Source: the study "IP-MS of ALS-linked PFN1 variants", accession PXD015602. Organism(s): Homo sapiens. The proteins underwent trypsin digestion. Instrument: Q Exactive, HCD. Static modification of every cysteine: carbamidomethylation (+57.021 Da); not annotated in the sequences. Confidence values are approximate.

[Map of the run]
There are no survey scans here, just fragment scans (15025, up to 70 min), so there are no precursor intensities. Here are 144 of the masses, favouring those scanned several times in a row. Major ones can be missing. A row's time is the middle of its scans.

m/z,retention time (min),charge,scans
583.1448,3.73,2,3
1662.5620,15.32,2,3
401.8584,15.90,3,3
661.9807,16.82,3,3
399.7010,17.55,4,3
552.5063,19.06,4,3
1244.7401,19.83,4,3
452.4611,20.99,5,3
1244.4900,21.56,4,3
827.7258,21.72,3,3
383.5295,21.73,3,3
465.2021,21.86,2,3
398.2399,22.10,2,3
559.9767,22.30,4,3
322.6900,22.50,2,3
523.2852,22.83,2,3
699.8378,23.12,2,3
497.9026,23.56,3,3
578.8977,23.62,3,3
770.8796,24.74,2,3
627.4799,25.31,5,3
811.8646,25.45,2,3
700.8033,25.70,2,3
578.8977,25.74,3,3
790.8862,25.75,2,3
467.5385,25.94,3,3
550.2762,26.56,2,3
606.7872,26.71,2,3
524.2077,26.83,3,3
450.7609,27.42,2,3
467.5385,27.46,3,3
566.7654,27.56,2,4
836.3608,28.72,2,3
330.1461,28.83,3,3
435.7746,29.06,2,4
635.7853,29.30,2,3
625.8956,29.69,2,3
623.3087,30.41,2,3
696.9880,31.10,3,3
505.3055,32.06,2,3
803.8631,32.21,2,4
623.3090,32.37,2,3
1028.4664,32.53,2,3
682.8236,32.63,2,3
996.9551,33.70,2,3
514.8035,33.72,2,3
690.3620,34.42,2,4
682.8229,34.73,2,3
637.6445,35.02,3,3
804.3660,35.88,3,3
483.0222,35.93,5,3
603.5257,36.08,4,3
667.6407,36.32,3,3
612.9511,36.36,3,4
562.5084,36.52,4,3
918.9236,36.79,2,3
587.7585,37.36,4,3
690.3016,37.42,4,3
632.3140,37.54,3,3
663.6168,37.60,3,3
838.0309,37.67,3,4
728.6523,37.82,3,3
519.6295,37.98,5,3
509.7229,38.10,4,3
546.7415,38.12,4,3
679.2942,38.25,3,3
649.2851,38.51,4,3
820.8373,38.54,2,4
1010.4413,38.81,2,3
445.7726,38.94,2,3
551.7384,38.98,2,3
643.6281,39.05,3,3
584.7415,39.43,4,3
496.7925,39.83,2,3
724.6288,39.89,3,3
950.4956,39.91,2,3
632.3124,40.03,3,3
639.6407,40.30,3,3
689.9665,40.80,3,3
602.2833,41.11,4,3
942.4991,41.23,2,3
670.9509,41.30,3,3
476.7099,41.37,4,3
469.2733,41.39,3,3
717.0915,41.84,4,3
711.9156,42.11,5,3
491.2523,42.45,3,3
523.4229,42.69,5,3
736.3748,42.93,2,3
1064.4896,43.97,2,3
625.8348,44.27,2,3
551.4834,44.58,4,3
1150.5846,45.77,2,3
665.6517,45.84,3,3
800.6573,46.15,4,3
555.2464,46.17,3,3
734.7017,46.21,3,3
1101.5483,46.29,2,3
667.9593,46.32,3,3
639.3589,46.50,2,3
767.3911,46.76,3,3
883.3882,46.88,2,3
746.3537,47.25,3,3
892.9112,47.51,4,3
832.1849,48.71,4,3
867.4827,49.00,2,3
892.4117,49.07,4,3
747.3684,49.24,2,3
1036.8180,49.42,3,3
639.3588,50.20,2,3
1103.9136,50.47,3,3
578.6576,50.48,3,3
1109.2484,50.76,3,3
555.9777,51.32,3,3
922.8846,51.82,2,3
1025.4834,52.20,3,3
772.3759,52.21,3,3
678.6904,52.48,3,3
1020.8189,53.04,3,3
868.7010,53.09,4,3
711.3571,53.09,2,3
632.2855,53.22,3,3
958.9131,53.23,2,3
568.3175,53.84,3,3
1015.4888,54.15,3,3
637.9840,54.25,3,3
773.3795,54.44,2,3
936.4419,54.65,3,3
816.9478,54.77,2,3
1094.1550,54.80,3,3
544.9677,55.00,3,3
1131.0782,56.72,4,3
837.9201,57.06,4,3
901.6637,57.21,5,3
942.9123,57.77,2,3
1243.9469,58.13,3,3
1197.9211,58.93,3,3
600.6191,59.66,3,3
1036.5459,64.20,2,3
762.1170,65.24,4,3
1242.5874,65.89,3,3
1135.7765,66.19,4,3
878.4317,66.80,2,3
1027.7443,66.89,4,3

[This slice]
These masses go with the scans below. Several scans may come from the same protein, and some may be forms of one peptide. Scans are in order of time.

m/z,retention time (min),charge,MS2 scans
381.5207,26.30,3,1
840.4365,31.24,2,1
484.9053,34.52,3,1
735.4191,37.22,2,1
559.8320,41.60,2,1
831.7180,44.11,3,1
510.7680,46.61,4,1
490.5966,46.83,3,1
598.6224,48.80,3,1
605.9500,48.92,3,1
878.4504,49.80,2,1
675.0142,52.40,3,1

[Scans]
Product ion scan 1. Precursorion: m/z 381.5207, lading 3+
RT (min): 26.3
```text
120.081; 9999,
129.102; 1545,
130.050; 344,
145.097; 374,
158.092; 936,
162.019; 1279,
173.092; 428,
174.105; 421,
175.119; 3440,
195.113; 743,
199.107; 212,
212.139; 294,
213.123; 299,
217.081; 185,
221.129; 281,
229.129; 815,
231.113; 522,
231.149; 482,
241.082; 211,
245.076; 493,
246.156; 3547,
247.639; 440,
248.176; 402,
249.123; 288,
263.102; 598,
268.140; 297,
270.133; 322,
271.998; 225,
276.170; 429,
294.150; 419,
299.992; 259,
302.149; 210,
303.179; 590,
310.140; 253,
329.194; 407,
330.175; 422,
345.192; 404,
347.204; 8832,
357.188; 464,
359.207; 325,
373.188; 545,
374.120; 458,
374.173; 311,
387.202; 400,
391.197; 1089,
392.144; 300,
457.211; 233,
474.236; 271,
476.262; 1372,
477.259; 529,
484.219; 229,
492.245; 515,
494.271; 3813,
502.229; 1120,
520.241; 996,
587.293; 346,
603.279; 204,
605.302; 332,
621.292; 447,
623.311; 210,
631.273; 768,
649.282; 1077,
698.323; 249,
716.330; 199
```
Annotated peaks: y(1) (175.119); y(2) (246.156); y(3) (347.204); y(3)^2+ (174.105); y(4) (494.271); y(4)^2+ (247.639); y(5) (623.311); b(2) (276.170); b(3) (391.197); b(4) (520.241); b(5) (649.282); y(1)-17 (158.092); y(2)-17 (229.129); y(3)-18 (329.194); y(3)-17 (330.175); y(4)-18 (476.262); y(5)-18 (605.302); b(3)-18 (373.188); b(3)-17 (374.173); b(4)-18 (502.229); b(5)-18 (631.273); a(2) (248.176); a(4) (492.245); a(5) (621.292); int(TA-28) (145.097); int(TA) (173.092); int(DE-28) (217.081); int(FT-28) (221.129); int(FT-18) (231.113); int(DE) (245.076); int(FT) (249.123); int(FD) (263.102); int(DEE) (374.120); int(FDE) (392.144); F immonium (120.081)
First choice: KFDEEFTAR
Match probability: 99%
Runners-up: none close

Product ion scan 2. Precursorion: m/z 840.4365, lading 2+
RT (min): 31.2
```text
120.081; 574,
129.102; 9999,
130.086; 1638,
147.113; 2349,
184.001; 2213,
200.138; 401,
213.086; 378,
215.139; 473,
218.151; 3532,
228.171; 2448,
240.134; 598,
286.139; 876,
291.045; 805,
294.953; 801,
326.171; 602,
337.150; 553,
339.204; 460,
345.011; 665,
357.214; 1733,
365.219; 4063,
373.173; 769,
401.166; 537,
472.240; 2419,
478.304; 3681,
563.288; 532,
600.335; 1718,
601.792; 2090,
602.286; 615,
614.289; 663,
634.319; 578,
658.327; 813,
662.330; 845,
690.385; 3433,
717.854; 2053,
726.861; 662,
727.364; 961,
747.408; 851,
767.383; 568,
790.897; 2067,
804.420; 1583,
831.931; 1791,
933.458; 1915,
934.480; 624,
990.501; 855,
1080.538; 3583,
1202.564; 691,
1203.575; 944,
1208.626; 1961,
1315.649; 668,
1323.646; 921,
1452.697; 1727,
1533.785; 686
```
Annotated peaks: y(1) (147.113); y(2) (218.151); y(3) (365.219); y(4) (478.304); y(6) (690.385); y(7) (804.420); y(8) (933.458); y(9) (1080.538); y(10) (1208.626); y(11) (1323.646); y(11)^2+ (662.330); y(12) (1452.697); y(12)^2+ (726.861); y(13)^2+ (790.897); b(2) (228.171); b(3) (357.214); b(4) (472.240); b(5) (600.335); b(6) (747.408); b(8) (990.501); b(10) (1202.564); b(10)^2+ (601.792); b(11) (1315.649); b(11)^2+ (658.327); b(13) (1533.785); b(13)^2+ (767.383); y(1)-18 (129.102); y(1)-17 (130.086); y(2)-18 (200.138); y(12)-18^2+ (717.854); b(3)-18 (339.204); precursor-17^2+ (831.931); int(PD) (213.086); int(PDL) (326.171); int(KED) (373.173); F immonium (120.081); y(12)^2+ 13C (727.364); b(10) 13C (1203.575)
First choice: VKEDKFENPDLFAK
Match probability: 99%
Runners-up: none close

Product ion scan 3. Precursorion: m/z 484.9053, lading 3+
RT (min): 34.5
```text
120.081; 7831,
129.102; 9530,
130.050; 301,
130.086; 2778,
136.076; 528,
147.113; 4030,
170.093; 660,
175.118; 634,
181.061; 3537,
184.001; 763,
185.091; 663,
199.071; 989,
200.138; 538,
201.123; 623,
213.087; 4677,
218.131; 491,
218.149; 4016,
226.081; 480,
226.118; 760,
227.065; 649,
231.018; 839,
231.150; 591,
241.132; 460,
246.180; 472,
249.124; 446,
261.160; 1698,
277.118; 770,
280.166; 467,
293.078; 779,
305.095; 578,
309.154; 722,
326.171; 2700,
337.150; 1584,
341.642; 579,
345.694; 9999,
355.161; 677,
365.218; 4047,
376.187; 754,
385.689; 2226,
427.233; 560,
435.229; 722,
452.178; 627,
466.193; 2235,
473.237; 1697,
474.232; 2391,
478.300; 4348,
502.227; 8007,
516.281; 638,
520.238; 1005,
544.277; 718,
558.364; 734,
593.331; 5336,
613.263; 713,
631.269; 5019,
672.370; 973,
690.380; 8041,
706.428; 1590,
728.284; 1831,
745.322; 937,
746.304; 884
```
Against scan 2, the neutral mass is about 227.16 Da lighter. The peaks in common include that scan's y(1), y(2), y(3), y(4) and y(6). Moved by the same mass: scan 2's b(6) to 520.238 (b(4) here).
Annotated peaks: y(1) (147.113); y(2) (218.149); y(3) (365.218); y(4) (478.300); y(5) (593.331); y(6) (690.380); y(6)^2+ (345.694); b(4) (520.238); y(1)-18 (129.102); y(1)-17 (130.086); y(2)-18 (200.138); y(2)-17 (201.123); y(6)-18 (672.370); b(2)-18 (227.065); b(3)-18 (355.161); b(4)-18 (502.227); b(5)-18 (631.269); b(6)-17 (746.304); int(PD-28) (185.091); int(PD) (213.087); int(FE-28) (249.124); int(LF) (261.160); int(FE) (277.118); int(PDL) (326.171); int(DLF) (376.187); int(PDLF) (473.237); int(PDLFA) (544.277); F immonium (120.081)
First choice: EDKFENPDLFAK
Match probability: 99%
Runners-up: none close

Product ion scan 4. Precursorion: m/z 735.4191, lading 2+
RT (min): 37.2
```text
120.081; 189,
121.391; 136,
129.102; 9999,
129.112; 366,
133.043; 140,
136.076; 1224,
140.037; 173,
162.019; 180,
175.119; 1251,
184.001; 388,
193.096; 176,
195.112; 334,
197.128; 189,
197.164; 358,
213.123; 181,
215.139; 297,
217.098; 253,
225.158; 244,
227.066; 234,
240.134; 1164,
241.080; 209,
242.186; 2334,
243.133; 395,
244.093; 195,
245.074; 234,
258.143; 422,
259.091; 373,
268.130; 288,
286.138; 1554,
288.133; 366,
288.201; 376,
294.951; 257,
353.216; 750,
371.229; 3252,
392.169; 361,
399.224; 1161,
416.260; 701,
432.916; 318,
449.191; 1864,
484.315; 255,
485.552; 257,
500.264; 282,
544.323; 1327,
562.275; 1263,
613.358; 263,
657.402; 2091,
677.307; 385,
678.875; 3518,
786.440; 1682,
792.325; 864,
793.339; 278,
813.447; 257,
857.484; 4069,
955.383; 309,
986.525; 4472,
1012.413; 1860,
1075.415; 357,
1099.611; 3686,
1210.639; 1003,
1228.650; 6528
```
Annotated peaks: y(1) (175.119); y(2) (288.201); y(3) (416.260); y(4) (544.323); y(5) (657.402); y(6) (786.440); y(7) (857.484); y(8) (986.525); y(9) (1099.611); y(10) (1228.650); y(11)^2+ (678.875); b(2) (242.186); b(3) (371.229); b(4) (484.315); b(5) (613.358); b(7) (813.447); y(10)-18 (1210.639); b(2)-17 (225.158); b(3)-18 (353.216); int(EL-28) (215.139); int(KE-18) (240.134); int(EL) (243.133); int(KE) (258.143); R immonium (129.112)
First choice: IKELEAEIQQLR
Match probability: 99%
Runners-up: none close

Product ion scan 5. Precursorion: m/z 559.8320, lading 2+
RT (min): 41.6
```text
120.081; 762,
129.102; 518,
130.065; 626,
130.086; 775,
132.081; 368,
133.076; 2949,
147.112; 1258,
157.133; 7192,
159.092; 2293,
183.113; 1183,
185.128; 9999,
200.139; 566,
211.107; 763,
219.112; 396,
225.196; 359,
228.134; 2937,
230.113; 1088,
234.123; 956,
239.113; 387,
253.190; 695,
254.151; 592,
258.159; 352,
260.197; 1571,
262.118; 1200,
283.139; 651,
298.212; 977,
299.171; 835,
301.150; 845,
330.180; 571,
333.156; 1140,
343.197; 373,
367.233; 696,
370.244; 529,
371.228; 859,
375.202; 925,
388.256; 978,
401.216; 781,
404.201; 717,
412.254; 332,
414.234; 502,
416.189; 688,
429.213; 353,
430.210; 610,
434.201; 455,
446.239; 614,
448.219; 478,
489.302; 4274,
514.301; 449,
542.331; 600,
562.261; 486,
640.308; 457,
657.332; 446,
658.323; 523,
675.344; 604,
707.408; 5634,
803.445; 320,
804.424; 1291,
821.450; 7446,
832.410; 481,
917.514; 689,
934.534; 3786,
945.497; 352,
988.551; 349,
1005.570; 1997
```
Annotated peaks: y(1) (147.112); y(2) (260.197); y(3) (388.256); y(4) (489.302); y(6) (707.408); y(7) (821.450); y(8) (934.534); y(9) (1005.570); b(2) (185.128); b(3) (298.212); b(4) (412.254); y(1)-18 (129.102); y(1)-17 (130.086); y(3)-18 (370.244); y(3)-17 (371.228); y(5)-18 (542.331); y(7)-18 (803.445); y(7)-17 (804.424); y(8)-17 (917.514); y(9)-17 (988.551); a(2) (157.133); int(LN-28) (200.139); int(FA) (219.112); int(LN) (228.134); int(TQ) (230.113); int(NF-28) (234.123); int(NF) (262.118); int(ATQ-18) (283.139); int(ALN) (299.171); int(ATQ) (301.150); int(NFA) (333.156); int(TQI) (343.197); int(LNF) (375.202); int(ATQI) (414.234); int(NFAT) (434.201); int(ALNF) (446.239); int(FATQ) (448.219); F immonium (120.081)
First choice: LALNFATQIK
Match probability: 99%
Runners-up: none close

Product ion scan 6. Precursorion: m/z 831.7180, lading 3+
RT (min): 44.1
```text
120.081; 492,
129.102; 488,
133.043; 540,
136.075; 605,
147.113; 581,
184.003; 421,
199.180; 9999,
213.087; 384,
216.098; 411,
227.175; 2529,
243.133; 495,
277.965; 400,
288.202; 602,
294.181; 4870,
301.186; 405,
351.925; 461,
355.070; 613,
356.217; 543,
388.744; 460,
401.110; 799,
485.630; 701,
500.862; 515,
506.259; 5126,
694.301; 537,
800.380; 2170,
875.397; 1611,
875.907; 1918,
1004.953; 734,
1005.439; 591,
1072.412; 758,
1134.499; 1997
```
Annotated peaks: y(1) (147.113); y(2) (294.181); y(4) (506.259); y(9) (1072.412); y(15)^2+ (875.397); y(17)^2+ (1004.953); b(2) (227.175); b(3) (356.217); y(1)-18 (129.102); a(2) (199.180); int(DP) (213.087); int(SQ) (216.098); int(IE) (243.133); F immonium (120.081); C(cam) immonium (133.043)
First choice: IIEECVSQIVLHCSGM(ox)DPDFK
Match probability: 90%
Runners-up: none close

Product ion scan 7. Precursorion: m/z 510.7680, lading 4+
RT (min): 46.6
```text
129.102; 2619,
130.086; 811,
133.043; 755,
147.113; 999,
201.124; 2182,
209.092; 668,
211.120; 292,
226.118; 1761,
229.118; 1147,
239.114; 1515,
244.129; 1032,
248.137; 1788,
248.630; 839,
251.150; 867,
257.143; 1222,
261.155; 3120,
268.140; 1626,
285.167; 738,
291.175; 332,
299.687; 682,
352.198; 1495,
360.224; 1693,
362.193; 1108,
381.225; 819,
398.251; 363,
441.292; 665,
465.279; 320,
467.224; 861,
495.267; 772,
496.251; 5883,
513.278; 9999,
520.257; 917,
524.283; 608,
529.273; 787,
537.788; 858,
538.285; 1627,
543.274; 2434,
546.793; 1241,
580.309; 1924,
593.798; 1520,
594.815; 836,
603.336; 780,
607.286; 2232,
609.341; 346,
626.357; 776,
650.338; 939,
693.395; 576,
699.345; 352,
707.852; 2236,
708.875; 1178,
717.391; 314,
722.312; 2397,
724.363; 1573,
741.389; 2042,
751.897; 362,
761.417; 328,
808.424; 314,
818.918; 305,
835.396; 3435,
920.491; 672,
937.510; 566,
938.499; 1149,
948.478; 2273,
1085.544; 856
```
Annotated peaks: y(1) (147.113); y(2) (261.155); y(3) (360.224); y(4) (520.257); y(5) (607.286); y(6) (722.312); y(7) (835.396); y(8) (948.478); y(9) (1085.544); y(9)^2+ (543.274); y(10)^2+ (593.798); y(11)^2+ (650.338); y(12)^2+ (707.852); b(2) (285.167); b(3) (398.251); b(4) (513.278); b(4)^2+ (257.143); b(5) (626.357); b(6) (741.389); b(9)^2+ (546.793); b(10)^2+ (603.336); b(12)^2+ (717.391); y(1)-18 (129.102); y(1)-17 (130.086); y(2)-17 (244.129); y(12)-17^2+ (699.345); b(2)-17 (268.140); b(3)-17 (381.225); b(4)-18 (495.267); b(4)-17 (496.251); b(4)-18^2+ (248.137); b(4)-17^2+ (248.630); b(5)-17 (609.341); b(6)-17 (724.363); b(6)-18^2+ (362.193); b(8)-18 (937.510); b(8)-17 (938.499); b(9)-18^2+ (537.788); b(9)-17^2+ (538.285); b(12)-17^2+ (708.875); b(13)-18^2+ (751.897); int(LD-28) (201.124); int(TH-28) (211.120); int(LD) (229.118); int(TH) (239.114); int(HL) (251.150); int(LTH) (352.198); int(LTHL) (465.279); int(DLTH) (467.224); C(cam) immonium (133.043)
First choice: QRLDIDLTHLIDSCVNK
Match probability: 99%
Runners-up: none close

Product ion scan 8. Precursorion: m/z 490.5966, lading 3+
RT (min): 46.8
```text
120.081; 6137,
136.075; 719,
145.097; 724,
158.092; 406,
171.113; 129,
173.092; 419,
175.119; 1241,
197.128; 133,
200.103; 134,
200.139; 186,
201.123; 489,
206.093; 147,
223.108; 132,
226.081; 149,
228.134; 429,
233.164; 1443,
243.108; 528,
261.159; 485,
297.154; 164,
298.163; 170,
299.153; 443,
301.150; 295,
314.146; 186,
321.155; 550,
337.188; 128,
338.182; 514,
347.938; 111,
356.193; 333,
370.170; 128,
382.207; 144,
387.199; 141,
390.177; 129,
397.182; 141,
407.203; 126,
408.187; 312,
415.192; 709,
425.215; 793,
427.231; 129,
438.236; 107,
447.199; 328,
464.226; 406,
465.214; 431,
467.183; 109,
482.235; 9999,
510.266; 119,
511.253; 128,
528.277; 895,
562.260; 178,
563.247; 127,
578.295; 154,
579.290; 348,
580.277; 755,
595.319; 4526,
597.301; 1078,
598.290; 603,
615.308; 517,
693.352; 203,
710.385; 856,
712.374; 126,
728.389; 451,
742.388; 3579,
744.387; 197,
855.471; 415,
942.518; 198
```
Annotated peaks: y(1) (175.119); y(2) (338.182); y(3) (425.215); y(4) (482.235); y(5) (595.319); y(5)^2+ (298.163); y(6) (742.388); y(7) (855.471); b(2) (173.092); b(3) (301.150); b(4) (415.192); b(5) (528.277); b(6) (615.308); b(7) (728.389); y(1)-17 (158.092); y(2)-17 (321.155); y(3)-18 (407.203); y(3)-17 (408.187); y(4)-18 (464.226); y(4)-17 (465.214); y(5)-17 (578.295); b(4)-18 (397.182); b(5)-18 (510.266); b(5)-17 (511.253); b(6)-18 (597.301); b(7)-18 (710.385); a(2) (145.097); a(4) (387.199); int(LG) (171.113); int(AQ) (200.103); int(NL-28) (200.139); int(LS) (201.123); int(NL) (228.134); int(IF-28) (233.164); int(QN) (243.108); int(IF) (261.159); int(AQN) (314.146); int(QNL) (356.193); int(AQNL) (427.231); F immonium (120.081); Y immonium (136.075)
First choice: TAQNLSIFLGSYR
Match probability: 99%
Runners-up: none close

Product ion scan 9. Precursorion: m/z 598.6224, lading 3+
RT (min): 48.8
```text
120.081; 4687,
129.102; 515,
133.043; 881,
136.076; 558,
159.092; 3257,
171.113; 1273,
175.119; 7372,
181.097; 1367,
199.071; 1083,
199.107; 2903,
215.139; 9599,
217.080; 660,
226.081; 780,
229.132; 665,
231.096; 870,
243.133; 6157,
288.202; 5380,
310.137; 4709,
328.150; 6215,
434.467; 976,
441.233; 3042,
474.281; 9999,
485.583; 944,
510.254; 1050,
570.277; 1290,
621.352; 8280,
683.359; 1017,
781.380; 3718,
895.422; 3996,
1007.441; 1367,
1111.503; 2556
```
Annotated peaks: y(1) (175.119); y(2) (288.202); y(3) (474.281); y(4) (621.352); y(5) (781.380); y(6) (895.422); y(8) (1111.503); b(2) (243.133); b(4) (441.233); b(5) (570.277); b(6) (683.359); y(3)-17^2+ (229.132); y(7)-17 (1007.441); a(2) (215.139); int(PT-28) (171.113); int(PT-18) (181.097); int(SE-18) (199.071); int(PT) (199.107); int(SE) (217.080); int(TE) (231.096); int(EPT-18) (310.137); int(EPT) (328.150); F immonium (120.081); C(cam) immonium (133.043); W immonium (159.092)
First choice: IEPTELSENCFWLR
Match probability: 99%
Runners-up: none close

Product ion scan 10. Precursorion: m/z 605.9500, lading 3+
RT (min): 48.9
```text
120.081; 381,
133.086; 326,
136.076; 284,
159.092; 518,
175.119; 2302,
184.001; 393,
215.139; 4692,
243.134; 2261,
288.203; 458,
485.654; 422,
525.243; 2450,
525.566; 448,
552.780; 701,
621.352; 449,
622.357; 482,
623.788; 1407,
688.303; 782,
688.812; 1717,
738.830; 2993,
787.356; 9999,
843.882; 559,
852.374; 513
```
Against scan 9, this peptide measures about 21.98 Da heavier. Recurring here: that scan's b(2), y(1), y(2) and y(4).
Annotated peaks: y(1) (175.119); y(2) (288.203); y(4) (621.352); y(9)^2+ (623.788); y(10)^2+ (688.303); y(11)^2+ (738.830); y(12)^2+ (787.356); y(12)^3+ (525.243); b(2) (243.134); a(2) (215.139); F immonium (120.081); W immonium (159.092)
First choice: IEPTELSENCFWLR plus a sodium ion in place of a proton (+21.982 Da), site not determined
Match probability: 90%
Runners-up: none close

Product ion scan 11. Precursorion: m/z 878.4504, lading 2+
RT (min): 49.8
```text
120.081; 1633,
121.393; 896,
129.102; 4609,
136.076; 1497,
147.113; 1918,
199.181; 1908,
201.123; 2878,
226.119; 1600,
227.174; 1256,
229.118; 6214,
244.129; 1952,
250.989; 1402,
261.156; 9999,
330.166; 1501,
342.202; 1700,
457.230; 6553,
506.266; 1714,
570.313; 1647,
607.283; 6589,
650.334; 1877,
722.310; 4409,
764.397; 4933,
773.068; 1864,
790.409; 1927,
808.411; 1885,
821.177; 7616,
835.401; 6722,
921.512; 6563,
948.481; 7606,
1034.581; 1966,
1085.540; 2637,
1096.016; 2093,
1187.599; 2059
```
Against scan 7, this peptide measures about 284.16 Da lighter. The peaks in common include scan 7's y(1), y(2), y(5), y(6), y(7), y(8), y(9) and y(11)^2+. Shifted by that mass: that scan's b(4) to 229.118 (b(2) here), b(5) to 342.202 (b(3) here), b(6) to 457.230 (b(4) here).
Annotated peaks: y(1) (147.113); y(2) (261.156); y(5) (607.283); y(6) (722.310); y(7) (835.401); y(8) (948.481); y(9) (1085.540); y(11)^2+ (650.334); y(13)^2+ (764.397); b(2) (229.118); b(3) (342.202); b(4) (457.230); b(5) (570.313); b(7) (808.411); b(8) (921.512); b(9) (1034.581); y(1)-18 (129.102); y(2)-17 (244.129); b(7)-18 (790.409); a(2) (201.123); int(LI-28) (199.181); int(LI) (227.174); int(DLT) (330.166)
First choice: LDIDLTHLIDSCVNK
Match probability: 99%
Runners-up: none close

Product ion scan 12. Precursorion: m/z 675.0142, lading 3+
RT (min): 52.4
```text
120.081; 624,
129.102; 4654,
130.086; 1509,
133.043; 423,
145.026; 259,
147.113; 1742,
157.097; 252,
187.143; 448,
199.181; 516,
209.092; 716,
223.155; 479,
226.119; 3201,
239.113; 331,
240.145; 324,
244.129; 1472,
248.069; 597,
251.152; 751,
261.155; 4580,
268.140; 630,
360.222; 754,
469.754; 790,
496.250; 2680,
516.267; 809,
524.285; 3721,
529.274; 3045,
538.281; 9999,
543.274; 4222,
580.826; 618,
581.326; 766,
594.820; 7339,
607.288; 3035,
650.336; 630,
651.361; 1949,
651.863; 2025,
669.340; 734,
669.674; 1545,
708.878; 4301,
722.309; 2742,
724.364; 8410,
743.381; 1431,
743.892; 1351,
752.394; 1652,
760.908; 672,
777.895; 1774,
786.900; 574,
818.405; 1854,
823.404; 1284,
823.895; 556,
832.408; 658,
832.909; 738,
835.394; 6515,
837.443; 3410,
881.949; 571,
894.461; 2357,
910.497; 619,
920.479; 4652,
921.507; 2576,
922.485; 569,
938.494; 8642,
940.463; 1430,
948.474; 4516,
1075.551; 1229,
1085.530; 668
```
Relative to scan 7, this peptide measures about 17.02 Da lighter. Shared peaks include scan 7's y(3), y(5), y(6), y(7), y(8), y(9), y(9)^2+ and y(11)^2+. Moved by the same mass, divided by the ion's charge: scan 7's b(2) to 268.140, b(4) to 496.250, b(6) to 724.364, b(9)^2+ to 538.281, b(10)^2+ to 594.820.
Annotated peaks: y(1) (147.113); y(2) (261.155); y(3) (360.222); y(5) (607.288); y(6) (722.309); y(7) (835.394); y(8) (948.474); y(9) (1085.530); y(9)^2+ (543.274); y(11)^2+ (650.336); b(2) (268.140); b(4) (496.250); b(6) (724.364); b(7) (837.443); b(8) (938.494); b(8)^2+ (469.754); b(9) (1075.551); b(9)^2+ (538.281); b(10)^2+ (594.820); b(11)^2+ (651.361); b(12)^2+ (708.878); b(13)^2+ (752.394); b(14)^2+ (832.408); b(15)^2+ (881.949); y(1)-18 (129.102); y(1)-17 (130.086); y(2)-17 (244.129); b(8)-18 (920.479); b(9)-18^2+ (529.274); b(13)-18^2+ (743.381); b(14)-18^2+ (823.404); b(14)-17^2+ (823.895); a(2) (240.145); a(8) (910.497); precursor-17^3+ (669.340); int(HL-28) (223.155); int(TH) (239.113); int(SC) (248.069); int(HL) (251.152); C(cam) immonium (133.043); b(11)^2+ 13C (651.863); precursor-17^3+ 13C (669.674); b(14)^2+ 13C (832.909)
First choice: (pyro)-QRLDIDLTHLIDSCVNK
Match probability: 99%
Runners-up: none close

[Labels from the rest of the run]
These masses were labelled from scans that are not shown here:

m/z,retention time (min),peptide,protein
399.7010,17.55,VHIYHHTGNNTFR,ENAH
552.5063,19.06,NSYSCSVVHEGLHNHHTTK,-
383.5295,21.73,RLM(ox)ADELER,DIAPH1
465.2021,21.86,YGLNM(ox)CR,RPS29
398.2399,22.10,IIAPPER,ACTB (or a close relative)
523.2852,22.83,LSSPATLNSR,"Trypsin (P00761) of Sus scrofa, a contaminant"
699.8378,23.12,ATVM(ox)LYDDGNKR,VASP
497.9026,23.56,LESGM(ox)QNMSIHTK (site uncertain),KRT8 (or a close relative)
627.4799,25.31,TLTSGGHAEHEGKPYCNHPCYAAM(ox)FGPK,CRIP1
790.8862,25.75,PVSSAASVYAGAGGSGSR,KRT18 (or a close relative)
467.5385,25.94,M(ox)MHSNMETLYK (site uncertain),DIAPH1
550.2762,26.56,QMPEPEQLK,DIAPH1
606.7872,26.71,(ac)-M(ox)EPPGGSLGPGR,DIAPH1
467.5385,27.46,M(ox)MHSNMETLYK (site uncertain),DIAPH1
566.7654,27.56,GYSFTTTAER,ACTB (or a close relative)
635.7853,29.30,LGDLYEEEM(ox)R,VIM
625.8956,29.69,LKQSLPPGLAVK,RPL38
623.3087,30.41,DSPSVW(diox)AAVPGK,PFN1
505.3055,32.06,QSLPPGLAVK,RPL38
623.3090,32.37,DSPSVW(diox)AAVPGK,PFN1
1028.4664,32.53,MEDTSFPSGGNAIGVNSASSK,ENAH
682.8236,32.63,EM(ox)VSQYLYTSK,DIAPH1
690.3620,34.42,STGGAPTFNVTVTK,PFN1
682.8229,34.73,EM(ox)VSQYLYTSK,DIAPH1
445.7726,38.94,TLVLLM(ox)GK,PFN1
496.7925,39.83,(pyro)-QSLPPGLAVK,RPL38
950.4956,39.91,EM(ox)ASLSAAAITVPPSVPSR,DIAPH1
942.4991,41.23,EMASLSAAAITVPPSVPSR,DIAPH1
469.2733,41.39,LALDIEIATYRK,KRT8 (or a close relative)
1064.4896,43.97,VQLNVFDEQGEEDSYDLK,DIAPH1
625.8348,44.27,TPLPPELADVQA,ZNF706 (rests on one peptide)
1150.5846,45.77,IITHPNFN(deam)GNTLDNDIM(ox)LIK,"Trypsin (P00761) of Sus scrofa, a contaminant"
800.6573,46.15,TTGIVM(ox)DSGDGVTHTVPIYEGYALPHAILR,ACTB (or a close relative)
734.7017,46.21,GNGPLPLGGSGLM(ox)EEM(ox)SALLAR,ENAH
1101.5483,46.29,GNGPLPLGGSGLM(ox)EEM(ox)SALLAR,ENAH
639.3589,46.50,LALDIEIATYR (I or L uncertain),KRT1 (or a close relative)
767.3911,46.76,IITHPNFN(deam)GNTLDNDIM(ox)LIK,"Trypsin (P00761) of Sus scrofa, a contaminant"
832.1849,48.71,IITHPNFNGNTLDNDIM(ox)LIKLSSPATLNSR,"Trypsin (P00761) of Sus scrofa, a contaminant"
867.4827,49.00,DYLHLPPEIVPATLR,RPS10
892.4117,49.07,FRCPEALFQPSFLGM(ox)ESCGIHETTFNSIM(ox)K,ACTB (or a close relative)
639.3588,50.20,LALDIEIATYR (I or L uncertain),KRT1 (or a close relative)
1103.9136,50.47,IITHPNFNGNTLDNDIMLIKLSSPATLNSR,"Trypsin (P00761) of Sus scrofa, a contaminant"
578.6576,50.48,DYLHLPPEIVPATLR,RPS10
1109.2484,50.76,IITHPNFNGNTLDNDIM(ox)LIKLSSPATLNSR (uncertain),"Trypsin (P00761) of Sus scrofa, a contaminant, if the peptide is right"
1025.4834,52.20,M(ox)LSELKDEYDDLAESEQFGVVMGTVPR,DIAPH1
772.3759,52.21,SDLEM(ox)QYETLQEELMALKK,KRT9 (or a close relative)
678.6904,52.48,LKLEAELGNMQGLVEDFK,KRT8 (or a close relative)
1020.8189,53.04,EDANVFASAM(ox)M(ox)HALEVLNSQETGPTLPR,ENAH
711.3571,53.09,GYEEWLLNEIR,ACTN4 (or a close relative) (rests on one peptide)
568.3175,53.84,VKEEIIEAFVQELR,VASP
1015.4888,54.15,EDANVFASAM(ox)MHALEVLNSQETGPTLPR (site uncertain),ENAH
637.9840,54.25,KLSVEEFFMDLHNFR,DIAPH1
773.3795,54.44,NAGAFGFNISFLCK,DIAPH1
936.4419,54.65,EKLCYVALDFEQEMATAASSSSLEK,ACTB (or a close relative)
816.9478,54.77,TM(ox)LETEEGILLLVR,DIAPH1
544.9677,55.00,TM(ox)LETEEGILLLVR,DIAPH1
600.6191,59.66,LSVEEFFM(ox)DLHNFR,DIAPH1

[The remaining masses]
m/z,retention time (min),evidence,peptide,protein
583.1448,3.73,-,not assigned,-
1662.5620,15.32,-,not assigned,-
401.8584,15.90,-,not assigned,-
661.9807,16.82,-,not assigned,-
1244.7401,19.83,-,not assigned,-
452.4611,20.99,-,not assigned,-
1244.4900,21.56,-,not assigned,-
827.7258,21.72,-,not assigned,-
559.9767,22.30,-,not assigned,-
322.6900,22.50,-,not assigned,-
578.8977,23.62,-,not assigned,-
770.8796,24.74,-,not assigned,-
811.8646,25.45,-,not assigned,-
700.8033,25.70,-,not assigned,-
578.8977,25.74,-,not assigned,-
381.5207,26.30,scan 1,KFDEEFTAR,DIAPH2
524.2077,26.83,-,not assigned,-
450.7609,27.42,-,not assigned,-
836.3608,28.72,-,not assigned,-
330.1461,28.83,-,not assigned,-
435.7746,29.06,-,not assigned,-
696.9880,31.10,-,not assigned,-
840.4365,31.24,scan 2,VKEDKFENPDLFAK,DIAPH2
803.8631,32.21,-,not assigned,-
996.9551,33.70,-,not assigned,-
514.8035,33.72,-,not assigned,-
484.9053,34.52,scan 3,EDKFENPDLFAK,DIAPH2
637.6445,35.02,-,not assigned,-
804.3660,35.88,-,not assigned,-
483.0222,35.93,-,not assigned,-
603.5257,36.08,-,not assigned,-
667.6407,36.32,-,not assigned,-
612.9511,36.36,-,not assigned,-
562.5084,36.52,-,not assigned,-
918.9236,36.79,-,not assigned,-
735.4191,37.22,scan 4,IKELEAEIQQLR,DIAPH2
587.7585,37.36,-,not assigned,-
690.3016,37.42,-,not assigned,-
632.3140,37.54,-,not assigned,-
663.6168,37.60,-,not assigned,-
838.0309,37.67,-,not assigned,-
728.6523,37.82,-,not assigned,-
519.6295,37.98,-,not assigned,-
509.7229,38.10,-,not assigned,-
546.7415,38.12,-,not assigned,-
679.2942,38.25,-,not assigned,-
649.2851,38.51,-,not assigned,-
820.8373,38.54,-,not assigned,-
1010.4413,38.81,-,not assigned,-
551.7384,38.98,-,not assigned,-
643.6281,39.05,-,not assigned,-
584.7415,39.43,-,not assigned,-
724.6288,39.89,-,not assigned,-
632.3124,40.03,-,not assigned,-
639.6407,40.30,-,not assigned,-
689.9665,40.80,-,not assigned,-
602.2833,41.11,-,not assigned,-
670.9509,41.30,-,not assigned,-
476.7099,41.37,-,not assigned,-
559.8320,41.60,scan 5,LALNFATQIK,DIAPH2
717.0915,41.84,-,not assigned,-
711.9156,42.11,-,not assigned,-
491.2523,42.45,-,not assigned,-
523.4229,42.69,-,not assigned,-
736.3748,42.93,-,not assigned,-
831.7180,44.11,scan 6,IIEECVSQIVLHCSGM(ox)DPDFK,DIAPH2
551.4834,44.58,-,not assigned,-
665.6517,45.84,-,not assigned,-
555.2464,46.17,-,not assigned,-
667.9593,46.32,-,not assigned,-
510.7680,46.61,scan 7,QRLDIDLTHLIDSCVNK,DIAPH2
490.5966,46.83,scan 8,TAQNLSIFLGSYR,DIAPH2
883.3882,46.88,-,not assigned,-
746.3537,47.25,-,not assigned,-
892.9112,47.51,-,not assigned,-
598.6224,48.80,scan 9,IEPTELSENCFWLR,DIAPH2
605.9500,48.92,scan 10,"IEPTELSENCFWLR plus a sodium ion in place of a proton (+21.982 Da), site not determined",DIAPH2
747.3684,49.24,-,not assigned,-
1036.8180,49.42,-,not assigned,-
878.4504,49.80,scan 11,LDIDLTHLIDSCVNK,DIAPH2
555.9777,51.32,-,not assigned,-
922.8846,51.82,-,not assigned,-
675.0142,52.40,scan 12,(pyro)-QRLDIDLTHLIDSCVNK,DIAPH2
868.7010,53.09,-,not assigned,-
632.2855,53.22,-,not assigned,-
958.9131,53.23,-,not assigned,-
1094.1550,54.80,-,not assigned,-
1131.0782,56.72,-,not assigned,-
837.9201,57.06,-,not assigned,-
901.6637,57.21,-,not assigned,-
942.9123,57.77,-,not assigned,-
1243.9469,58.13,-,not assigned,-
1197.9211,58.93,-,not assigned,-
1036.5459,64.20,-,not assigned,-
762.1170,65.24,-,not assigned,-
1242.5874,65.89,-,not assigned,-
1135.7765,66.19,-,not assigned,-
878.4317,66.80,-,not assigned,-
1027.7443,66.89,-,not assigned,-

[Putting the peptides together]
- Scans 1, 2, 3, 4, 5, 6, 7, 8, 9, 10, 11 and 12: 10 peptides of Protein diaphanous homolog 2 (DIAPH2, O60879). These scans cover residues 448-468, 471-487, 503-511, 525-536, 646-683 and 713-725 of its 1101 residues.